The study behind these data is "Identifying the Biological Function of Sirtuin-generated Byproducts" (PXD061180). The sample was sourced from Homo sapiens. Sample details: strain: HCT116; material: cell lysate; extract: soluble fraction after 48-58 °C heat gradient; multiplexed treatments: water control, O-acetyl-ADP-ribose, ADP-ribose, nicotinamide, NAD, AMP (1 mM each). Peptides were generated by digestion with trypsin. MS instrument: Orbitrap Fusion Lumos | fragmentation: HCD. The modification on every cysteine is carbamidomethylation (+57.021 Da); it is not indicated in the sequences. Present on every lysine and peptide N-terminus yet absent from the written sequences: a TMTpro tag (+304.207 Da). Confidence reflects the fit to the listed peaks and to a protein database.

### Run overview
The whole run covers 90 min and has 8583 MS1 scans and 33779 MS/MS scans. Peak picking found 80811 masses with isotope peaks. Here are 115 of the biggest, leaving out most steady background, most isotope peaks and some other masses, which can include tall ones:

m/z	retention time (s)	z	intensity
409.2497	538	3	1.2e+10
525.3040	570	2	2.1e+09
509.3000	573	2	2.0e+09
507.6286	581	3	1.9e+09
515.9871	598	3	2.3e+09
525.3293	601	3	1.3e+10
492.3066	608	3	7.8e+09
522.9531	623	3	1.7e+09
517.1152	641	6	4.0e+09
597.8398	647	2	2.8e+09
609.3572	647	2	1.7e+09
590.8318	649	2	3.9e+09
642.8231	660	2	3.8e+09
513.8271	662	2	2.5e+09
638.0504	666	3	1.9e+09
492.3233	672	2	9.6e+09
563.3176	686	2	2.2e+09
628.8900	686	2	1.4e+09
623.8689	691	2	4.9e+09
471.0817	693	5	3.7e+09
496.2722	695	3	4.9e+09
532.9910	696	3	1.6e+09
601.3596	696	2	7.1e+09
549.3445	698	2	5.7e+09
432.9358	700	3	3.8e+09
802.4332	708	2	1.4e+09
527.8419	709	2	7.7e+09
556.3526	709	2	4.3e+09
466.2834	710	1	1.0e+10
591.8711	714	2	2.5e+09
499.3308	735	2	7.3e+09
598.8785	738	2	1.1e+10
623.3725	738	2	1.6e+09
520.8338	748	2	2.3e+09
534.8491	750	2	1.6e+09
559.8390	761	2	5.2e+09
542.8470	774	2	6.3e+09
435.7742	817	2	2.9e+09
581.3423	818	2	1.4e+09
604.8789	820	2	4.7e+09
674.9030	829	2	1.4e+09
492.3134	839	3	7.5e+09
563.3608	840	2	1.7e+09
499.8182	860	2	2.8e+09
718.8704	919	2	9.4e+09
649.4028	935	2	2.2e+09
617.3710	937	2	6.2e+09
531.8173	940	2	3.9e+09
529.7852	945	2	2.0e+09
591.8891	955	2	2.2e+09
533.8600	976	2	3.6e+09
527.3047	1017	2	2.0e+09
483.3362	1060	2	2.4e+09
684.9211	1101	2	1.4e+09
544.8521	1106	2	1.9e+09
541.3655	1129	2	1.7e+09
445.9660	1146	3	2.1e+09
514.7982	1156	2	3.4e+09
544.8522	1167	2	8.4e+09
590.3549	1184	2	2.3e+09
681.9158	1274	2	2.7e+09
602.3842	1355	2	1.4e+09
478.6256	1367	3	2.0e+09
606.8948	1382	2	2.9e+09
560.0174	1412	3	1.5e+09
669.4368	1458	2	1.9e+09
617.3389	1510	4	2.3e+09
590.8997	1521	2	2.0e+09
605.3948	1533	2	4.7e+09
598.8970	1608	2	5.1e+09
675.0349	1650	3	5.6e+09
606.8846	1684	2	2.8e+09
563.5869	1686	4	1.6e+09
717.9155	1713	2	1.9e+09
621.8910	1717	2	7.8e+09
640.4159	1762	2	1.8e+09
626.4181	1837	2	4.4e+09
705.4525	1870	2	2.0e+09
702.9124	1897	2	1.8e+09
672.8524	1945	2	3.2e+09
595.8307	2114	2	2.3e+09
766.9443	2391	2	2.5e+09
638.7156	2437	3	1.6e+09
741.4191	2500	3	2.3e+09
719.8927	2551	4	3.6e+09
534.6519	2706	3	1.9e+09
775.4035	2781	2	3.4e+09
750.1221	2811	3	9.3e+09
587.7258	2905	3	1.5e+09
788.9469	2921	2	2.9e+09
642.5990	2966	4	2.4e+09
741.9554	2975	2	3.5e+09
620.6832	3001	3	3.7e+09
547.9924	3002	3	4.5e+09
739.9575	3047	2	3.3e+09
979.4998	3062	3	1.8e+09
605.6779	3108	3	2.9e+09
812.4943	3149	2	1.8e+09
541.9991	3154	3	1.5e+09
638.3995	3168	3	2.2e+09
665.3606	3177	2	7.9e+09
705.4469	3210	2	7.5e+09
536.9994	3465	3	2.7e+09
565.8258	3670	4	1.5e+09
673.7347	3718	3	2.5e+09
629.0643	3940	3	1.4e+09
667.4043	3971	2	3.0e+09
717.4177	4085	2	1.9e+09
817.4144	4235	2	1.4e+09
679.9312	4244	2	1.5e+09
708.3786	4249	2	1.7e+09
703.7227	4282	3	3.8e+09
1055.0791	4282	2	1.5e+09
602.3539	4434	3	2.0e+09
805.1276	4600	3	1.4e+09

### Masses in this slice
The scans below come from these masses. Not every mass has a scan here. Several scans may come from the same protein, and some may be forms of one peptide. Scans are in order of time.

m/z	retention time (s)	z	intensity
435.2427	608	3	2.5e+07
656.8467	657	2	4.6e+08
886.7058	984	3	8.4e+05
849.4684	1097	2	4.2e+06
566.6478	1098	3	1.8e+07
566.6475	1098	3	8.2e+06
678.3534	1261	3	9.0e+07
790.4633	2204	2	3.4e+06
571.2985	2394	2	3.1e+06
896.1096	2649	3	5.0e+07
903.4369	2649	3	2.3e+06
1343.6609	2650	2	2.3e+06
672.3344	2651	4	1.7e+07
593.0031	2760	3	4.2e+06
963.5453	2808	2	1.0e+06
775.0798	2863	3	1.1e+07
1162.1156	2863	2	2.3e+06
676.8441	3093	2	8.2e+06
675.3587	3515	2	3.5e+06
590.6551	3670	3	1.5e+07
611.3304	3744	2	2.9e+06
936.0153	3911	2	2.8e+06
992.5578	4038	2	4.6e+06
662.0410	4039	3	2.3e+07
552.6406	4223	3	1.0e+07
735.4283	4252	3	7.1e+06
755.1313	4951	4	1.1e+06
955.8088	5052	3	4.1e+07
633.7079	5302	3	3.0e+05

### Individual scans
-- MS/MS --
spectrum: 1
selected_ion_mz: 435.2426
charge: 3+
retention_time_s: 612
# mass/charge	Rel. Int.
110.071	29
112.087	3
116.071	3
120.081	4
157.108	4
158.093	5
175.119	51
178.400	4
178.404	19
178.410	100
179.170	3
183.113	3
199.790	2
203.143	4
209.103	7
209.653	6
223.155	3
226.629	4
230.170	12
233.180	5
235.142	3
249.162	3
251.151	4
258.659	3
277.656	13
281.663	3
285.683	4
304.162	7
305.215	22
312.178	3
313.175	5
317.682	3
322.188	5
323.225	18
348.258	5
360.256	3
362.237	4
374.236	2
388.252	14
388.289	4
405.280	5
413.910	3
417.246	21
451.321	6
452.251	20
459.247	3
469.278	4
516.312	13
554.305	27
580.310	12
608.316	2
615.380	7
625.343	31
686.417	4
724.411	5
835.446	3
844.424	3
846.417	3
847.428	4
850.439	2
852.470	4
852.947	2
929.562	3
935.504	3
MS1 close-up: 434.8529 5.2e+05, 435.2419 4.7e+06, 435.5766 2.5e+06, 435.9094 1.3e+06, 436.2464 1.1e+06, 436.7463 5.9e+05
What each peak is:
y1	175.119
y5	625.343
immonium H	110.071
y4	554.305
tag ion	305.215
y3	417.246
b1	452.251
y4^2+	277.656
b2-CH4SO	516.312
b2	580.310
int(AH)	209.103
y2	304.162
b3-CH4SO	615.380
y5^2+	313.175
y1-NH3	158.093
y6	724.411
int(AHL)	322.188
b4-CH4SO	686.417
int(HL)	251.151
y7	852.470
y1-H2O	157.108
y7-NH3	835.446
int(HL-CO)	223.155
parent-CH4SO^3+	413.910
immonium R-NH3	112.087
y5-NH3	608.316
First choice: M(+15.99)QVAHLER - 0.99

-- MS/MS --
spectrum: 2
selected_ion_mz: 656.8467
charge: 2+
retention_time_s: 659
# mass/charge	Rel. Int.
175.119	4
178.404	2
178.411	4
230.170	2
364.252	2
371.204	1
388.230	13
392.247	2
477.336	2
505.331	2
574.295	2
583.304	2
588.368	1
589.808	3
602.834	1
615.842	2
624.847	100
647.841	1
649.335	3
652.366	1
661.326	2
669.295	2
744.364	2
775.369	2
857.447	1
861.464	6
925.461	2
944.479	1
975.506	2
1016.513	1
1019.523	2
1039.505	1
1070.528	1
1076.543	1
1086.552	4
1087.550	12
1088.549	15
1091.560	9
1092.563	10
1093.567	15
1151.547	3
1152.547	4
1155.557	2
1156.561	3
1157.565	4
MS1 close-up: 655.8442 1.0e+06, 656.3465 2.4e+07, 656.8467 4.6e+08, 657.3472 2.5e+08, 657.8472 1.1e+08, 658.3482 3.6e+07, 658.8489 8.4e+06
What each peak is:
parent-CH4SO^2+	624.847
y3	388.230
b6-CH4SO	861.464
y1	175.119
a2	477.336
b1	392.247
b7-CH4SO	975.506
b2	505.331
y5	574.295
b6	925.461
y6	661.326
a1	364.252
y7-CH4SO	744.364
y8-CH4SO	857.447
y3-NH3	371.204
parent-H2O^2+	647.841
b3-CH4SO	588.368
b7	1039.505
b3	652.366
First choice: SLM(+15.99)SADNVR - 0.90

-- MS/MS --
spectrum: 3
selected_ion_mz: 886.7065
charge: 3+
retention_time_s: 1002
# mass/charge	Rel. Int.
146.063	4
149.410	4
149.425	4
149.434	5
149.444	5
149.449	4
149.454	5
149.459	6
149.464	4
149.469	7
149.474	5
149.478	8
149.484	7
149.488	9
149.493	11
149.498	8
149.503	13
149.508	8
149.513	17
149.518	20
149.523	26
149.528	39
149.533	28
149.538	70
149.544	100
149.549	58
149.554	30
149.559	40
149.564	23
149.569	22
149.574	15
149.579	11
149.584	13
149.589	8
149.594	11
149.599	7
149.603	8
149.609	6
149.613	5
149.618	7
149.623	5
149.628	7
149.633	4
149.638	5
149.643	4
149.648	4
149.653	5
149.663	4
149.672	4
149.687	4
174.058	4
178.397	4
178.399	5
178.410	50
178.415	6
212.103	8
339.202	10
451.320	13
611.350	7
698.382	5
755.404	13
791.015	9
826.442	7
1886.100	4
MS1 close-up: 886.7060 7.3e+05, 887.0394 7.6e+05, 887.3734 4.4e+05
What each peak is: -
First choice: unidentified

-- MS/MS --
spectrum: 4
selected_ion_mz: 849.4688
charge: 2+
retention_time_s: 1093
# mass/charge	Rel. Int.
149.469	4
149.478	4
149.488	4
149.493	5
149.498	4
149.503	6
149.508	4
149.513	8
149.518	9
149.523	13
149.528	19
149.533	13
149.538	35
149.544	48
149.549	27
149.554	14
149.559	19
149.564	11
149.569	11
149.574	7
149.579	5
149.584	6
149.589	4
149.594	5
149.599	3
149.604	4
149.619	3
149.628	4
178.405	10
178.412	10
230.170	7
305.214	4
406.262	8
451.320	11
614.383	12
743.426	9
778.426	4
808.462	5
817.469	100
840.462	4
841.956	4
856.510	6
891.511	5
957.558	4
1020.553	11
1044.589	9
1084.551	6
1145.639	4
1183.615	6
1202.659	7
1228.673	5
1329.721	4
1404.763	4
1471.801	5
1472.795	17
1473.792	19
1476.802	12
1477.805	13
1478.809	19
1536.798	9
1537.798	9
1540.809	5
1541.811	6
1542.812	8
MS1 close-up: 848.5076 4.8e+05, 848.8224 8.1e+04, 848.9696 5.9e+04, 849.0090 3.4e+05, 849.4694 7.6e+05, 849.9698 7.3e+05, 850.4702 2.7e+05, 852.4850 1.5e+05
What each peak is:
parent-CH4SO^2+	817.469
y2	614.383
y1	451.320
b7-CH4SO	1020.553
y3	743.426
y6	1044.589
b1	406.262
b8-CH4SO	1183.615
b7	1084.551
y4	856.510
y8-CH4SO	1228.673
b6-CH4SO	891.511
y5	957.558
parent-H2O^2+	840.462
y7	1145.639
tag ion	305.214
b5-CH4SO	778.426
First choice: TM(+15.99)TSTLEYK - 0.90

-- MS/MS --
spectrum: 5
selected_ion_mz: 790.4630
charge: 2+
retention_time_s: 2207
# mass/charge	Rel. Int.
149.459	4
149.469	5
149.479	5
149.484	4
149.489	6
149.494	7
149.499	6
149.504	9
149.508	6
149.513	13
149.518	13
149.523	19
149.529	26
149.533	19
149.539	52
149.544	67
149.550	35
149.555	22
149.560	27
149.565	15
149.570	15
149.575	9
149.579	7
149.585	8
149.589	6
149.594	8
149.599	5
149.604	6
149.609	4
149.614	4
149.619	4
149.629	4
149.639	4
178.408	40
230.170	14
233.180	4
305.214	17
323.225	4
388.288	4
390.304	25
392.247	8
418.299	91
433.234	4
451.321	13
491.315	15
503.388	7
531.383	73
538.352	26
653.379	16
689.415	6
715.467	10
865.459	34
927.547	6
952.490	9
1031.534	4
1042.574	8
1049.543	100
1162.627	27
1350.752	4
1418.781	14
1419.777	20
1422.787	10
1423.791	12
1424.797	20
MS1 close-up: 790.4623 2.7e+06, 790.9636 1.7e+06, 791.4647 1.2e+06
What each peak is:
y7	1049.543
b1	418.299
b2	531.383
y5	865.459
y8	1162.627
y2	538.352
a1	390.304
tag ion	305.214
y3	653.379
y1	451.321
b4	715.467
y6	952.490
b7	1042.574
a2	503.388
b6	927.547
y5^2+	433.234
y7-H2O	1031.534
First choice: IIPSPDDSK - 0.99

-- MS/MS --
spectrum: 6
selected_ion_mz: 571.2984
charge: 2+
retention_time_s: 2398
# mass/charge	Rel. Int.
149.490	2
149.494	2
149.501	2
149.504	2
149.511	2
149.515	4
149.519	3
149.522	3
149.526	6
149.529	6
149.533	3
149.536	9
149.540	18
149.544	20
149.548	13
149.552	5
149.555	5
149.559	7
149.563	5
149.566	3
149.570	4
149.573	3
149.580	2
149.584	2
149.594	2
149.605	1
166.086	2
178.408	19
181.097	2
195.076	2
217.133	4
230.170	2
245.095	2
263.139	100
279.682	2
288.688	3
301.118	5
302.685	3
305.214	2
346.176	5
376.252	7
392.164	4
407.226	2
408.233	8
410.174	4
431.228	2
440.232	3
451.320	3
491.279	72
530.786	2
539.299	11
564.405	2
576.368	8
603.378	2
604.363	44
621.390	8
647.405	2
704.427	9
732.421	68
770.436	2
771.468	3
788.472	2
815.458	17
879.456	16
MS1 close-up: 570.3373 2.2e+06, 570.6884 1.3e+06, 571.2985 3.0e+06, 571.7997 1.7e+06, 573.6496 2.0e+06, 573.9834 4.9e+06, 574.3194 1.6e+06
What each peak is:
y2	263.139
b2	491.279
b4	732.421
b3	604.363
b5-CH4SO	815.458
b5	879.456
parent-CH4SO^2+	539.299
a4	704.427
a3	576.368
b1	376.252
y3-CH4SO	346.176
y3-H2O	392.164
y3	410.174
int(M(+15.99)P)	245.095
tag ion	305.214
y1	166.086
First choice: ADIQM(+15.99)PF - 0.99

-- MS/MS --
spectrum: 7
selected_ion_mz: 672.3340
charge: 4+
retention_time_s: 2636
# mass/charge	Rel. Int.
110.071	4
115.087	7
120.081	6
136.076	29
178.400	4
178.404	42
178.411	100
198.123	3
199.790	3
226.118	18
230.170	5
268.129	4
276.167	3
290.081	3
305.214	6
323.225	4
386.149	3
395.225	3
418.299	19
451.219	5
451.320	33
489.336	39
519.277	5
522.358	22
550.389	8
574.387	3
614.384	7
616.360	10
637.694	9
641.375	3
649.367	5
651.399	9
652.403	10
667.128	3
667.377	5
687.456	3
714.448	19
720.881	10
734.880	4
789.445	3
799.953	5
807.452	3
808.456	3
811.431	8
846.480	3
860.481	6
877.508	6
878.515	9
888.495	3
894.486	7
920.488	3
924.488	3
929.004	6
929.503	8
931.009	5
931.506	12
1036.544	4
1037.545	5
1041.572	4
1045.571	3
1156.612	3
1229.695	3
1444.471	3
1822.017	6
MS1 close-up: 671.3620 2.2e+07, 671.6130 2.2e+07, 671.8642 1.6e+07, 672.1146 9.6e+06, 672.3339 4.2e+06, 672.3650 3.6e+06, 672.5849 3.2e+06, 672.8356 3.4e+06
What each peak is:
b2	489.336
y1	451.320
immonium Y	136.076
y2	522.358
b1	418.299
b4	714.448
y3	651.399
y4	811.431
immonium F	120.081
b5	877.508
tag ion	305.214
b5-NH3	860.481
y6 iso1	1037.545
y6	1036.544
int(PQC)	386.149
First choice: IAPQYYDM(+15.99)SNFPQCEAK - 0.99

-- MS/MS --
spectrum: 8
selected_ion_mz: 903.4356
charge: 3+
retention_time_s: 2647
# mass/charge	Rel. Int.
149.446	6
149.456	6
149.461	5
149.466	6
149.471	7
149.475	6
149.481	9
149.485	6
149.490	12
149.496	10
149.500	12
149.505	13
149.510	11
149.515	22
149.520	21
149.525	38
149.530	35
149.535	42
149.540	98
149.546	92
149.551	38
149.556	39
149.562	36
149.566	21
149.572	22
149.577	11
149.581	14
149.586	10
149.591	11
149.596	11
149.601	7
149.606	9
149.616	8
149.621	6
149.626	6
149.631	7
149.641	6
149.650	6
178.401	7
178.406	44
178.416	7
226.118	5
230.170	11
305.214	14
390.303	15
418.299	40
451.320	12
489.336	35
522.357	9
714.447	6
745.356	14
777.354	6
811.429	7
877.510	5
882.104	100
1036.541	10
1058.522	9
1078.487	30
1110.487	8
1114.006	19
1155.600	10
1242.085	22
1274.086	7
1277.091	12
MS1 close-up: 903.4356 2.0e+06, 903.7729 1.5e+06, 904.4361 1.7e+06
What each peak is: -
First choice: no reliable match

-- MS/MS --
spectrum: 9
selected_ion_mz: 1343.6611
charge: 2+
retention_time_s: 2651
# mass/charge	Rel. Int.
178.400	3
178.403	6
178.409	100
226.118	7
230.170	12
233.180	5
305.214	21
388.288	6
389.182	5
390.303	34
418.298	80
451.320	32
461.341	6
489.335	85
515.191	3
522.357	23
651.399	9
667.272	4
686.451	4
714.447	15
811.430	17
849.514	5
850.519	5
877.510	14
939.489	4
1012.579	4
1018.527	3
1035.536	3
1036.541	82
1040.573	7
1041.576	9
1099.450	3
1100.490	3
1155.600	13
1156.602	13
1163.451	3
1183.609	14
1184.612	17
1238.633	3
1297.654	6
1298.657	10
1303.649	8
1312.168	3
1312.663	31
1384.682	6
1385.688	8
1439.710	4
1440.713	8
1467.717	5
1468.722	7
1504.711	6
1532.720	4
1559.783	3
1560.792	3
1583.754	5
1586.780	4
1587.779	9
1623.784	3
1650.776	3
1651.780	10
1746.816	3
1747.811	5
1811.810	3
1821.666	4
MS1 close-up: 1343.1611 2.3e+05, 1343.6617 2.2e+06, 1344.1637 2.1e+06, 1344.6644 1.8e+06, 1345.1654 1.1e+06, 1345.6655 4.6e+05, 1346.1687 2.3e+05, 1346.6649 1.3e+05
The same neutral mass as scan 7, in a different charge state and at about the same time. Recurring here: that scan's b2, b4, b5, y1, y2, y3, y4 and y6.
What each peak is:
b2	489.335
y6	1036.541
b1	418.298
a1	390.303
y1	451.320
y2	522.357
tag ion	305.214
y4	811.430
y7 iso1	1184.612
b4	714.447
b5	877.510
y7	1183.609
b7 iso1	1156.602
b7	1155.600
y8 iso1	1298.657
y3	651.399
b6 iso1	1041.576
y9 iso1	1385.688
y10-CH4SO iso1	1468.722
b6	1040.573
int(PQ)	226.118
y8	1297.654
a2	461.341
y9	1384.682
a5 iso1	850.519
a5	849.514
int(PQY)	389.182
y10-CH4SO	1467.717
int(PQYYD)	667.272
a4	686.451
b11-CH4SO	1586.780
b10-CH4SO	1439.710
y5	939.489
a6	1012.579
y6-H2O	1018.527
int(PQCE)	515.191
b8-CH4SO	1238.633
b11	1650.776
First choice: IAPQYYDM(+15.99)SNFPQCEAK - 0.99

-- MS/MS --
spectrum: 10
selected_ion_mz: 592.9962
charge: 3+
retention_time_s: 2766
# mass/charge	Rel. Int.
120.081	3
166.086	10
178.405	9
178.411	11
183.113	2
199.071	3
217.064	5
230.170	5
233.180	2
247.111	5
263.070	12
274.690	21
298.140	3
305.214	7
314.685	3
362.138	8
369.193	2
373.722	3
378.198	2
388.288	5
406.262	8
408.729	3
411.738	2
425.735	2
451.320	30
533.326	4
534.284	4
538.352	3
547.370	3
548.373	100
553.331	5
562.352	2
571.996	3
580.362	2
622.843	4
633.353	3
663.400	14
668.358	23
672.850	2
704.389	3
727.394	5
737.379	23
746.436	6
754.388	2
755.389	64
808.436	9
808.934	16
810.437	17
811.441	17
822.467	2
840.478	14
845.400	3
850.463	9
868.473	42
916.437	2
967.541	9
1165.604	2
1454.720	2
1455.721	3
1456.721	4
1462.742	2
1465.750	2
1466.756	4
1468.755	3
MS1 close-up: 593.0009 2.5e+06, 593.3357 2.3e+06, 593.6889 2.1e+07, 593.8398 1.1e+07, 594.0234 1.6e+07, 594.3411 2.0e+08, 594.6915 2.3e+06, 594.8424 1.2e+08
What each peak is:
y2	548.373
b4	755.389
b5	868.473
y1	451.320
b3	668.358
b4-H2O	737.379
y2^2+	274.690
y4 iso1	811.441
y4	810.437
y3	663.400
a5	840.478
int(M(+15.99)D)	263.070
b5-H2O	850.463
b6	967.541
int(VM(+15.99)D)	362.138
b1	406.262
tag ion	305.214
y4-CH4SO	746.436
b2	553.331
int(VM(+15.99))	247.111
a4	727.394
immonium F	120.081
b8-CH4SO	1165.604
First choice: TFDSIVM(+15.99)DPK - 0.99

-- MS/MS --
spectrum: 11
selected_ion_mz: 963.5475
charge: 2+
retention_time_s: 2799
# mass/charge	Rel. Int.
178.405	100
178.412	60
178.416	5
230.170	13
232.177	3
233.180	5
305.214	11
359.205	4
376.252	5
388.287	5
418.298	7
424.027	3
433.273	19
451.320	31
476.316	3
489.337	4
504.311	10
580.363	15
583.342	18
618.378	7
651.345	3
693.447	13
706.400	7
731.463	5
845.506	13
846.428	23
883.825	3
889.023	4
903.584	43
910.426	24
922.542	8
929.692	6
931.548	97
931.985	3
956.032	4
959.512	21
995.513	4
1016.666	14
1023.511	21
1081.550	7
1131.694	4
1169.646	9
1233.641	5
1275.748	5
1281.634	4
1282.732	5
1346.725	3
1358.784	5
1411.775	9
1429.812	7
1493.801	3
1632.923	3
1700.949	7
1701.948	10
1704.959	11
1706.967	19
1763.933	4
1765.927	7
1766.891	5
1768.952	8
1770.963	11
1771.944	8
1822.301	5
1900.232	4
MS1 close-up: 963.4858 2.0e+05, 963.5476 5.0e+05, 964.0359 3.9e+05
What each peak is:
parent-CH4SO^2+	931.548
y5	903.584
y1	451.320
b6	910.426
b6-CH4SO	846.428
b7-CH4SO	959.512
b7	1023.511
b1	433.273
y2	580.363
y6	1016.666
y3	693.447
tag ion	305.214
b2	504.311
b9-CH4SO	1169.646
b11-CH4SO	1411.775
y10-CH4SO	1358.784
b10-CH4SO	1282.732
b9	1233.641
y9	1275.748
y7	1131.694
a7	995.513
b10	1346.725
b3	651.345
a2	476.316
First choice: QAM(+15.99)GSDLPIIEK - 0.99

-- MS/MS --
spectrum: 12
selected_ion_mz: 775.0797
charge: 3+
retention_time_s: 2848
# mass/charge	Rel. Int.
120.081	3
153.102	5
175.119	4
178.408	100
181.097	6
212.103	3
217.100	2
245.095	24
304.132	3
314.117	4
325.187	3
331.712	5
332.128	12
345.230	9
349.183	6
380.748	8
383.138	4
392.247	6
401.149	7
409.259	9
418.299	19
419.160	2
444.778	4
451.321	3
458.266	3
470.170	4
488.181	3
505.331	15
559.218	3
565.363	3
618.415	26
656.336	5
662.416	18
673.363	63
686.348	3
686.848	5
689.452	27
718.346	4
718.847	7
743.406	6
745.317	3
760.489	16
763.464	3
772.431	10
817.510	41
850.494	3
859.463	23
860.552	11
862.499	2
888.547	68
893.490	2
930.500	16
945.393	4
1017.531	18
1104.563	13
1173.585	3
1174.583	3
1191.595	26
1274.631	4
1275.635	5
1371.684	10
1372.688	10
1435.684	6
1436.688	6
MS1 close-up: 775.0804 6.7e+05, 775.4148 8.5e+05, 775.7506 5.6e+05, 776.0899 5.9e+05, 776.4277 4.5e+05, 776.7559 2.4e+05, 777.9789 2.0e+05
What each peak is:
b7	888.547
y6	673.363
b6	817.510
b4	689.452
y12	1191.595
b3	618.415
int(PM(+15.99))	245.095
y8	859.463
y10	1017.531
y9	930.500
b5	760.489
b2	505.331
y11	1104.563
int(PM(+15.99)S)	332.128
a7	860.552
y14-CH4SO iso1	1372.688
y14-CH4SO	1371.684
y7	772.431
y3	349.183
b1	392.247
y14 iso1	1436.688
y14	1435.684
y6-NH3	656.336
y13-CH4SO iso1	1275.635
y14-CH4SO^2+ iso1	686.848
int(PM(+15.99)S-H2O)	314.117
y13-CH4SO	1274.631
y14^2+	718.346
y1	175.119
y14-CH4SO^2+	686.348
int(PN)	212.103
y12-H2O iso1	1174.583
int(PNL)	325.187
y12-H2O	1173.585
int(PM(+15.99)-CO)	217.100
int(PM(+15.99)SS)	419.160
First choice: SLLAAGAPM(+15.99)SSSASVPNLSSR - 0.90 / SLLAAGAP(+15.99)MSSSASVPNLSSR - 0.10
The peaks do not settle the modification site.

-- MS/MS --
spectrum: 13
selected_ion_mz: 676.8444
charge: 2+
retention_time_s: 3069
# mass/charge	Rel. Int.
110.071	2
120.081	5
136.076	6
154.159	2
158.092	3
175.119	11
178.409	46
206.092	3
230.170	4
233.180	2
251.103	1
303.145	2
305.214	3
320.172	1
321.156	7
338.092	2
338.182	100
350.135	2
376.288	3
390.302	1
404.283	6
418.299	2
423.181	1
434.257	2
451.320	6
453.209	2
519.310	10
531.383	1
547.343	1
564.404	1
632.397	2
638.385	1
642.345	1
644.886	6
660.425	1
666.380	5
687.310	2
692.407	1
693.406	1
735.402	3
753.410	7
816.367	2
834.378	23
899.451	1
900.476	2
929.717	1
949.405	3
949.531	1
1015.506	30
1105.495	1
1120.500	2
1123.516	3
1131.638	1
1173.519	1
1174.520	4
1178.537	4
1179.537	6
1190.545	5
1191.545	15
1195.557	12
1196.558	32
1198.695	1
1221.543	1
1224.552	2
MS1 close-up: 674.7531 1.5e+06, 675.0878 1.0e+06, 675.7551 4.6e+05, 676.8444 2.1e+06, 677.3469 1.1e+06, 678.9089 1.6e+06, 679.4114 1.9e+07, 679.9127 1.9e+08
What each peak is:
y2	338.182
b6	1015.506
y6	834.378
y1	175.119
b2	519.310
y2-NH3	321.156
b4	753.410
b1	404.283
immonium Y	136.076
b3	666.380
immonium F	120.081
y7	949.405
a1	376.288
tag ion	305.214
b4-H2O	735.402
y1-NH3	158.092
b5	900.476
int(DFS)	350.135
y5	687.310
y6-H2O	816.367
y3	453.209
y2-H2O	320.172
a3	638.385
First choice: VDFSFDYR - 0.99

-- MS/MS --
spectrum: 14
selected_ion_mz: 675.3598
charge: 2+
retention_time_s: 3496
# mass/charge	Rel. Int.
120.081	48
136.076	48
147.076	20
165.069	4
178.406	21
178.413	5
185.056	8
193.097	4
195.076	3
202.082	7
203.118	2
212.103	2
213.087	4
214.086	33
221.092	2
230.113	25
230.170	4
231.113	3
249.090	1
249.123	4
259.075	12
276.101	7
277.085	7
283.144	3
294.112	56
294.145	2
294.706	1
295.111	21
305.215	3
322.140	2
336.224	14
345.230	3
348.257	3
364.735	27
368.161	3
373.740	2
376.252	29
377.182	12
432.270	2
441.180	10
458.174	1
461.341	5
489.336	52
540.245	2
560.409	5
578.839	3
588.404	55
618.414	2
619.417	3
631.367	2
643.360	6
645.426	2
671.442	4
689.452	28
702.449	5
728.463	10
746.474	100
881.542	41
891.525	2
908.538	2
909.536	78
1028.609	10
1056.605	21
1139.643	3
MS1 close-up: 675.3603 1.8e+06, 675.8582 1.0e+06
What each peak is:
b5	746.474
b6	909.536
y2	294.112
b3	588.404
b2	489.336
immonium Y	136.076
immonium F	120.081
a6	881.542
b1	376.252
b4	689.452
y2-CH4SO	230.113
int(FM(+15.99))	295.111
b7	1056.605
y1	147.076
y3-CH4SO	377.182
b5-H2O	728.463
a7	1028.609
y3	441.180
y2-NH3	277.085
y2-H2O	276.101
parent-CH4SO^2+	643.360
a2	461.341
a3	560.409
int(GY-CO)	193.097
b4-H2O	671.442
int(GYF)	368.161
b8-CH4SO	1139.643
a1	348.257
tag ion	305.215
int(TGY)	322.140
b6-H2O	891.525
y4-CH4SO	540.245
int(GY)	221.092
int(YFM(+15.99))	458.174
First choice: ALVTGYFM(+15.99)Q - 0.99

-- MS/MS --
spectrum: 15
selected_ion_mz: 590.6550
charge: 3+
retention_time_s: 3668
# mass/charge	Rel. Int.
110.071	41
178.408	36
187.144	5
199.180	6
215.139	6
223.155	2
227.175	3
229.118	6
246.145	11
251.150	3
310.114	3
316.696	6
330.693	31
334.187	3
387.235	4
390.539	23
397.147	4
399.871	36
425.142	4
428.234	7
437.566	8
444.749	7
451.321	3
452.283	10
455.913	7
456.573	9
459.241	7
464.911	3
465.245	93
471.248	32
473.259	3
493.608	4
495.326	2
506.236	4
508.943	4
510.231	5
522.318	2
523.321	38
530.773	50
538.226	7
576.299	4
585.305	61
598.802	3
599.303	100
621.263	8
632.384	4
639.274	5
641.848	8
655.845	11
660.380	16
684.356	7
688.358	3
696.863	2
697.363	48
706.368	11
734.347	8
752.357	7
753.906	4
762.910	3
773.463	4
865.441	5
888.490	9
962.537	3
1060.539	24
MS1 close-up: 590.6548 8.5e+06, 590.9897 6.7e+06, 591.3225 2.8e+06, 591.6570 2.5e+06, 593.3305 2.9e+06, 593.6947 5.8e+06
What each peak is:
b8^2+	599.303
b7^2+	530.773
b10-H2O^2+	697.363
immonium H	110.071
b2	523.321
b3^2+	330.693
b7	1060.539
b3	660.380
b9^2+	655.845
y2	246.145
b10^2+	706.368
b1	452.283
b5	888.490
b5^2+	444.749
int(LL-CO)	199.180
int(LT)	215.139
y2-NH3	229.118
int(LT-CO)	187.144
y8-NH3	865.441
b4	773.463
a3	632.384
int(DGDH)	425.142
b4^2+	387.235
b11-H2O^2+	753.906
b11^2+	762.910
int(GDH)	310.114
int(HI)	251.150
int(LL)	227.175
b6^2+	473.259
a2	495.326
int(HI-CO)	223.155
First choice: FAHIDGDHLTLLN - 0.99

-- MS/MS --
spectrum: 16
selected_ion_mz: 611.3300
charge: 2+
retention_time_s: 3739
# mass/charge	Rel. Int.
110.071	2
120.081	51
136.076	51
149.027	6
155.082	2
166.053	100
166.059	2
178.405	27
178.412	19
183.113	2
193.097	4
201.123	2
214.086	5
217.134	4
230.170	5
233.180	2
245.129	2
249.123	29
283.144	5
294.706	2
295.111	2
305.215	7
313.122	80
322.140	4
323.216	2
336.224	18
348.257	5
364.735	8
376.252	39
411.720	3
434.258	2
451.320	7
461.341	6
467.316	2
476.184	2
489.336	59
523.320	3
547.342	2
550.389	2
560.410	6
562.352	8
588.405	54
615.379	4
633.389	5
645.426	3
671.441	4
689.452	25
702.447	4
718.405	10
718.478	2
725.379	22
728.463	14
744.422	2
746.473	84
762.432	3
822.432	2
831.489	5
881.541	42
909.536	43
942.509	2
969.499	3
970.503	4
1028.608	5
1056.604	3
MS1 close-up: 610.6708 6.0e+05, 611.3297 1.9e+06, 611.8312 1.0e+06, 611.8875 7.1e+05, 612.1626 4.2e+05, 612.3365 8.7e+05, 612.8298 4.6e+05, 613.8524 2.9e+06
Against scan 14, the neutral mass is about 128.06 Da lighter. Shared peaks include that scan's b1, b2, b3, b4, b5, b6 and b7. Moved by the same mass: scan 14's y2 to 166.053 (y1 here), y3 to 313.122 (y2 here).
What each peak is:
y1	166.053
b5	746.473
y2	313.122
b2	489.336
b3	588.405
immonium Y	136.076
immonium F	120.081
b6	909.536
a6	881.541
b1	376.252
y2-CH4SO	249.123
b4	689.452
b5-H2O	728.463
tag ion	305.215
a2	461.341
a3	560.410
a7	1028.608
a1	348.257
int(TGY)	322.140
b4-H2O	671.441
b7	1056.604
y3	476.184
int(VT)	201.123
a5	718.478
y2-H2O	295.111
int(VT-H2O)	183.113
First choice: ALVTGYFM(+15.99) - 0.99

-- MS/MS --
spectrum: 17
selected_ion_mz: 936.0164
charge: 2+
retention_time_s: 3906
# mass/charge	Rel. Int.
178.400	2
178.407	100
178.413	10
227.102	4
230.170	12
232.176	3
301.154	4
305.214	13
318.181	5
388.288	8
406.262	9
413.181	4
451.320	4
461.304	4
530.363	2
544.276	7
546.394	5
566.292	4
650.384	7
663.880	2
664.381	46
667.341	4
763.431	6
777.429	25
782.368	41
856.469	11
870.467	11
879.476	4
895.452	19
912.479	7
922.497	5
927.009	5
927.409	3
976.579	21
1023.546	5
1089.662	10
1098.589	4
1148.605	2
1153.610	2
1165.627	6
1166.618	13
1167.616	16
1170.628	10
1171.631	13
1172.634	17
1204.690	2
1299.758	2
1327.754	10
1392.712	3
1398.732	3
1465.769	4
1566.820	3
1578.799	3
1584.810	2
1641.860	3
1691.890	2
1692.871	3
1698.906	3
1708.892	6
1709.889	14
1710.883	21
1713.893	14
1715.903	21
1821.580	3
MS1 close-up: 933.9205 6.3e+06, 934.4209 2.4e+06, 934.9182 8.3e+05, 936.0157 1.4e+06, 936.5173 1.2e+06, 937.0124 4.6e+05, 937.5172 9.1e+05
What each peak is:
b6^2+	664.381
b4	782.368
b8^2+	777.429
y5	976.579
b5	895.452
tag ion	305.214
b9^2+	870.467
b6	1327.754
y6	1089.662
b1	406.262
y4	544.276
parent-H2O^2+	927.009
y2	318.181
y9	1465.769
b2	566.292
int(PEW)	413.181
b3	667.341
y7	1204.690
a6	1299.758
First choice: TCTDIKPEWL - 0.99

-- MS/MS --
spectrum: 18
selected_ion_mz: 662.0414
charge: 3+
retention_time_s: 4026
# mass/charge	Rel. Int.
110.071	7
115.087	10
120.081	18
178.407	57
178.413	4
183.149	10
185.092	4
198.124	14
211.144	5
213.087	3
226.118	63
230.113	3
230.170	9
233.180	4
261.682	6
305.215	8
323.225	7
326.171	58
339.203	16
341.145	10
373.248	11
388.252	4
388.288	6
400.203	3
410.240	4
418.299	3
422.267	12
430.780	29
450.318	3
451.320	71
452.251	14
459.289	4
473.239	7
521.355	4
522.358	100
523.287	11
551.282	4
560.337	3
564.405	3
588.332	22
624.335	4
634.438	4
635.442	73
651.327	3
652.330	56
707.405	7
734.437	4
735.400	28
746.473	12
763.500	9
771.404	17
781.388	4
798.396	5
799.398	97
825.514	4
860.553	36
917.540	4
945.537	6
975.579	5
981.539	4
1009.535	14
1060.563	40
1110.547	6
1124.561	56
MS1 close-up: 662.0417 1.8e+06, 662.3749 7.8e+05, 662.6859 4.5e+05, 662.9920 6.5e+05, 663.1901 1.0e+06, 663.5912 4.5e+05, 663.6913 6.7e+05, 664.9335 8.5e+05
What each peak is:
y2	522.358
b4	799.398
y3	635.442
y1	451.320
int(PQ)	226.118
int(PLD)	326.171
b7	1124.561
b3	652.330
b7-CH4SO	1060.563
y5	860.553
y5^2+	430.780
b4-CH4SO	735.400
b3-CH4SO	588.332
immonium F	120.081
a4	771.404
int(PQL)	339.203
b6	1009.535
int(PQ-CO)	198.124
b1	452.251
y5-NH3^2+	422.267
y4-NH3	746.473
b2	523.287
int(PL-CO)	183.149
int(DPQ)	341.145
y4	763.500
tag ion	305.215
int(FPLD)	473.239
b6-CH4SO	945.537
y2^2+	261.682
int(PL)	211.144
y6	975.579
b4-H2O	781.388
b2-CH4SO	459.289
a6	981.539
int(PLDPQ)	551.282
a3	624.335
int(DP-CO)	185.092
int(PQLA)	410.240
int(DP)	213.087
First choice: M(+15.99)AEFPLDPQLAK - 0.99

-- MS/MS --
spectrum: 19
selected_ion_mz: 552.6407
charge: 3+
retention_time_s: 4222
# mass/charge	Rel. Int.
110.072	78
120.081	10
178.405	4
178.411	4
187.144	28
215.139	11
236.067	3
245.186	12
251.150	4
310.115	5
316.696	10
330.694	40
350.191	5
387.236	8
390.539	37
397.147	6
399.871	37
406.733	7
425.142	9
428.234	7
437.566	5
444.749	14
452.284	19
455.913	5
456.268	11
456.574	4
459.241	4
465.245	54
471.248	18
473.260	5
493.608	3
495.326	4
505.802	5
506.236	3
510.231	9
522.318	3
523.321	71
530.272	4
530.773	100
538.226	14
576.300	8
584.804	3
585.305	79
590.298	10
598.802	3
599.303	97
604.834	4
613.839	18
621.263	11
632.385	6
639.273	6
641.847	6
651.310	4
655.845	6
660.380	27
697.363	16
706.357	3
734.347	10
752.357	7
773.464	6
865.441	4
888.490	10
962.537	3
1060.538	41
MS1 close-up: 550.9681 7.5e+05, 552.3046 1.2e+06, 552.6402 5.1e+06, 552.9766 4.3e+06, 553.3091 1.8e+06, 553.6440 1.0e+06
Against scan 15, the neutral mass is about 114.04 Da lighter. The peaks in common include scan 15's b4^2+, b5, b5^2+, b6^2+, b7, b7^2+, b8^2+ and b9^2+.
What each peak is:
b7^2+	530.773
b8^2+	599.303
immonium H	110.072
b2	523.321
b7	1060.538
b3^2+	330.694
int(LT-CO)	187.144
b3	660.380
b1	452.284
b10-H2O^2+	697.363
b5^2+	444.749
y2	245.186
int(LT)	215.139
b5	888.490
b8-H2O^2+	590.298
immonium F	120.081
int(DGDH)	425.142
b4^2+	387.236
b9^2+	655.845
a3	632.385
b4	773.464
b6^2+	473.260
int(GDH)	310.115
int(HI)	251.150
y8-H2O	865.441
a2	495.326
First choice: FAHIDGDHLTLL - 0.99

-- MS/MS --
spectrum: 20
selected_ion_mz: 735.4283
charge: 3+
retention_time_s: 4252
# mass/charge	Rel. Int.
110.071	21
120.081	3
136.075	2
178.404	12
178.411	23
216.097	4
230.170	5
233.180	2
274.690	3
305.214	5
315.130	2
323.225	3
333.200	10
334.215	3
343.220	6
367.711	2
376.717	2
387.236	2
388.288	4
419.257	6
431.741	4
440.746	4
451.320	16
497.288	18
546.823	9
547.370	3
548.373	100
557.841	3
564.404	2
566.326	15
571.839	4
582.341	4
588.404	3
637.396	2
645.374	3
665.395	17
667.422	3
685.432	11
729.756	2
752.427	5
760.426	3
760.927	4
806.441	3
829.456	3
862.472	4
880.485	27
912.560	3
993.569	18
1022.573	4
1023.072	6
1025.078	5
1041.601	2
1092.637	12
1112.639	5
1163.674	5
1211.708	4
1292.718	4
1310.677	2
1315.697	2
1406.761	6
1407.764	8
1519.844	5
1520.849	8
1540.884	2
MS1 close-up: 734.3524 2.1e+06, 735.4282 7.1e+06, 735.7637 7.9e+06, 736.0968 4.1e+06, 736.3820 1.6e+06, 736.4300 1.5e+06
What each peak is:
y2	548.373
b5	880.485
immonium H	110.071
b6	993.569
b3	665.395
y1	451.320
b2	566.326
b7	1092.637
y3	685.432
b11 iso1	1520.849
b10 iso1	1407.764
b10	1406.761
y3^2+	343.220
b1	419.257
b8	1163.674
b4	752.427
y7	1112.639
b11	1519.844
tag ion	305.214
int(SQ)	216.097
b5-H2O	862.472
b9	1292.718
y8	1211.708
y2^2+	274.690
y3-H2O	667.422
y5	912.560
immonium F	120.081
int(AEN)	315.130
y6	1041.601
parent-NH3^3+	729.756
a3	637.396
First choice: NFVSQIVAENLHPK - 0.99

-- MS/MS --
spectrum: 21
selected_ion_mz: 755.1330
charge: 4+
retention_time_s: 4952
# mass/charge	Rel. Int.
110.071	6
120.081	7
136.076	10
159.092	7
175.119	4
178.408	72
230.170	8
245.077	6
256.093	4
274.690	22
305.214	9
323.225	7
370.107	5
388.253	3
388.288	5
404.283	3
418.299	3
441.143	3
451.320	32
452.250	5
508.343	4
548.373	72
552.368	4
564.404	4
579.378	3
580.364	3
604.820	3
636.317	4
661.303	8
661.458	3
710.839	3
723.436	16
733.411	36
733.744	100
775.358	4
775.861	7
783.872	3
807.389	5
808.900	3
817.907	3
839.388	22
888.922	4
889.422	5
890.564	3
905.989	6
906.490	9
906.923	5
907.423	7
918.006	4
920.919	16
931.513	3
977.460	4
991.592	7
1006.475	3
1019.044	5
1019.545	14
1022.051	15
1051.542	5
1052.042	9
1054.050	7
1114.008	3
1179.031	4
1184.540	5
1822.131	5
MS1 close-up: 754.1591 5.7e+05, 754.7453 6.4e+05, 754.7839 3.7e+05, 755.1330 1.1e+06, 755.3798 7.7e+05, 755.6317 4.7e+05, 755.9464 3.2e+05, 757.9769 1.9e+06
What each peak is:
y2	548.373
y1	451.320
y2^2+	274.690
b11^2+	839.388
b12^2+	920.919
immonium Y	136.076
tag ion	305.214
b8^2+	661.303
immonium W	159.092
b10^2+ iso1	775.861
immonium H	110.071
b1	452.250
b7	1184.540
b10^2+	775.358
b13^2+	977.460
b16^2+	1114.008
b9^2+	710.839
y3	661.458
First choice: M(+15.99)GCWSIEHVEQYLGTDELPK with an M+1 precursor - 0.99

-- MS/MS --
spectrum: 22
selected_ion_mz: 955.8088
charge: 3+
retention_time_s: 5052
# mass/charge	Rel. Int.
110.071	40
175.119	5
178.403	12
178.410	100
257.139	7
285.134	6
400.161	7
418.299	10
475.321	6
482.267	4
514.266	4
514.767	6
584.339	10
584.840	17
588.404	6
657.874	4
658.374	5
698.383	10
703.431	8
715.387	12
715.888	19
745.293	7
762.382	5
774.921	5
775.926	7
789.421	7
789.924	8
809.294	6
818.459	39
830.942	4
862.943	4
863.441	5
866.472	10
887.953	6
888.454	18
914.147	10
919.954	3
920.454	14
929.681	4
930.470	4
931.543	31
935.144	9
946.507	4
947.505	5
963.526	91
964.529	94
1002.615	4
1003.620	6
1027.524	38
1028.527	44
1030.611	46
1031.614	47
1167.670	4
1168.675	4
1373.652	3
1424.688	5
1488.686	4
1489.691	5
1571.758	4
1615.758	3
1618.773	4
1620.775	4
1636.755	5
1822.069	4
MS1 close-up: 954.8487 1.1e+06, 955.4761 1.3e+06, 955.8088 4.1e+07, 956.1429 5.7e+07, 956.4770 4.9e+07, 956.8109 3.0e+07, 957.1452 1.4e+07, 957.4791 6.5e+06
What each peak is:
y9-CH4SO iso1	964.529
y9-CH4SO	963.526
b7 iso1	1031.614
b7	1030.611
y9 iso1	1028.527
immonium H	110.071
b5	818.459
y9	1027.524
b6	931.543
b10^2+ iso1	715.888
b10^2+	715.387
b8^2+	584.339
y6-CH4SO	698.383
b1	418.299
y8-CH4SO	866.472
b4	703.431
int(HFD)	400.161
b3	588.404
b2	475.321
y6	762.382
b9^2+ iso1	658.374
y1	175.119
y9-CH4SO^2+	482.267
y8	930.470
a7	1002.615
b9^2+	657.874
y9^2+	514.266
b8 iso1	1168.675
b8	1167.670
b13^2+	919.954
First choice: LGIDDLVHFDFM(+15.99)DPPAPETLM(+15.99)R - 0.99

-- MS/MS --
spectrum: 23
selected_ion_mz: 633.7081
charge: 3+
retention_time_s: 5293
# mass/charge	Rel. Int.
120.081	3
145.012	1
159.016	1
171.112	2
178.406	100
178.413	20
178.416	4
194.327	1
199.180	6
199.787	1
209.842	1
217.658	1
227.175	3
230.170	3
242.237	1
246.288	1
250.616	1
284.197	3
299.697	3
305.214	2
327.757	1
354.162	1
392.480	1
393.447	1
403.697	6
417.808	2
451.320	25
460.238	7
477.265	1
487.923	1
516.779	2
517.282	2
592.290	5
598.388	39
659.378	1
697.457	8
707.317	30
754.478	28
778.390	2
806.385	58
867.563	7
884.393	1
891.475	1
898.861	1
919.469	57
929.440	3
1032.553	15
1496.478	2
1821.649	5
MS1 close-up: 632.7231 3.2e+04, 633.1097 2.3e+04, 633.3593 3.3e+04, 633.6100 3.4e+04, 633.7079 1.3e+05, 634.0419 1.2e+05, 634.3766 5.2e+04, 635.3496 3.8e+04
What each peak is:
b5	806.385
b6	919.469
y2	598.388
b4	707.317
y4	754.478
y1	451.320
b7	1032.553
y3	697.457
y5	867.563
int(II-CO)	199.180
b3	592.290
immonium F	120.081
int(II)	227.175
y2^2+	299.697
int(IIG)	284.197
tag ion	305.214
int(IG)	171.112
a5	778.390
a6	891.475
b2	477.265
First choice: DGDDVIIIGVFK - 0.99

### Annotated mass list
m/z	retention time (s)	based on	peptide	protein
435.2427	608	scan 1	M(+15.99)QVAHLER	DHX15
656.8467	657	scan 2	SLM(+15.99)SADNVR	DHX15
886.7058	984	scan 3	unknown	-
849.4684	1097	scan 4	TM(+15.99)TSTLEYK	ALCAM
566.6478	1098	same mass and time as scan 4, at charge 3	TM(+15.99)TSTLEYK	ALCAM
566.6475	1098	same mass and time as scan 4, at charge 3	TM(+15.99)TSTLEYK	ALCAM
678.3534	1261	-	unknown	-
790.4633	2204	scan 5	IIPSPDDSK	INPP5F
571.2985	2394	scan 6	ADIQM(+15.99)PF	ALCAM
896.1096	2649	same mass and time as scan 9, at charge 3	IAPQYYDM(+15.99)SNFPQCEAK	DHX15
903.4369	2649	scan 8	unknown	-
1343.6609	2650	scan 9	IAPQYYDM(+15.99)SNFPQCEAK	DHX15
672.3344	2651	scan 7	IAPQYYDM(+15.99)SNFPQCEAK	DHX15
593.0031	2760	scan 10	TFDSIVM(+15.99)DPK	PDIA4
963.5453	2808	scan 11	QAM(+15.99)GSDLPIIEK	INPP5F
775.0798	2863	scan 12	SLLAAGAPM(+15.99)SSSASVPNLSSR (site uncertain)	HECTD1
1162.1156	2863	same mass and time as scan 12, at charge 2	SLLAAGAPM(+15.99)SSSASVPNLSSR (site uncertain)	HECTD1
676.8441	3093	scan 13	VDFSFDYR	PDIA4
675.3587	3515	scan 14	ALVTGYFM(+15.99)Q	DHX15
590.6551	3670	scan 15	FAHIDGDHLTLLN	DHX15
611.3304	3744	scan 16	ALVTGYFM(+15.99)	DHX15
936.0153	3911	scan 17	TCTDIKPEWL	DHX15
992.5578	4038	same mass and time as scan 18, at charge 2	M(+15.99)AEFPLDPQLAK	DHX15
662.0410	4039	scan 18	M(+15.99)AEFPLDPQLAK	DHX15
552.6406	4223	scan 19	FAHIDGDHLTLL	DHX15
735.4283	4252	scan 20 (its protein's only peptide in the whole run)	NFVSQIVAENLHPK	TOR1B (rests on one peptide)
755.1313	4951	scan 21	M(+15.99)GCWSIEHVEQYLGTDELPK with an M+1 precursor	HECTD1
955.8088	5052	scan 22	LGIDDLVHFDFM(+15.99)DPPAPETLM(+15.99)R	DHX15
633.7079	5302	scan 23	DGDDVIIIGVFK	PDIA4

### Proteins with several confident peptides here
- Scans 1, 2, 7, 9, 14, 15, 16, 17, 18, 19 and 22: 10 peptides of ATP-dependent RNA helicase DHX15 (DHX15, O43143). These scans cover residues 517-538, 562-573, 617-629, 653-661, 692-706, 749-758 and 761-777 of its 795 residues.
- Scans 4 and 6: 2 peptides of CD166 antigen (ALCAM, Q13740). These scans cover residues 200-208 and 212-218 of its 583 residues.
- Scans 5 and 11: 2 peptides of Phosphatidylinositide phosphatase SAC2 (INPP5F, Q9Y2H2). These scans cover residues 120-128 and 735-746 of its 1132 residues.
- Scans 10, 13 and 23: 3 peptides of Protein disulfide-isomerase A4 (PDIA4, P13667). These scans cover residues 302-313, 421-428 and 534-543 of its 645 residues.
- Scans 12 and 21: 2 peptides of E3 ubiquitin-protein ligase HECTD1 (HECTD1, Q9ULT8). These scans cover residues 1520-1540 and 1891-1910 of its 2610 residues.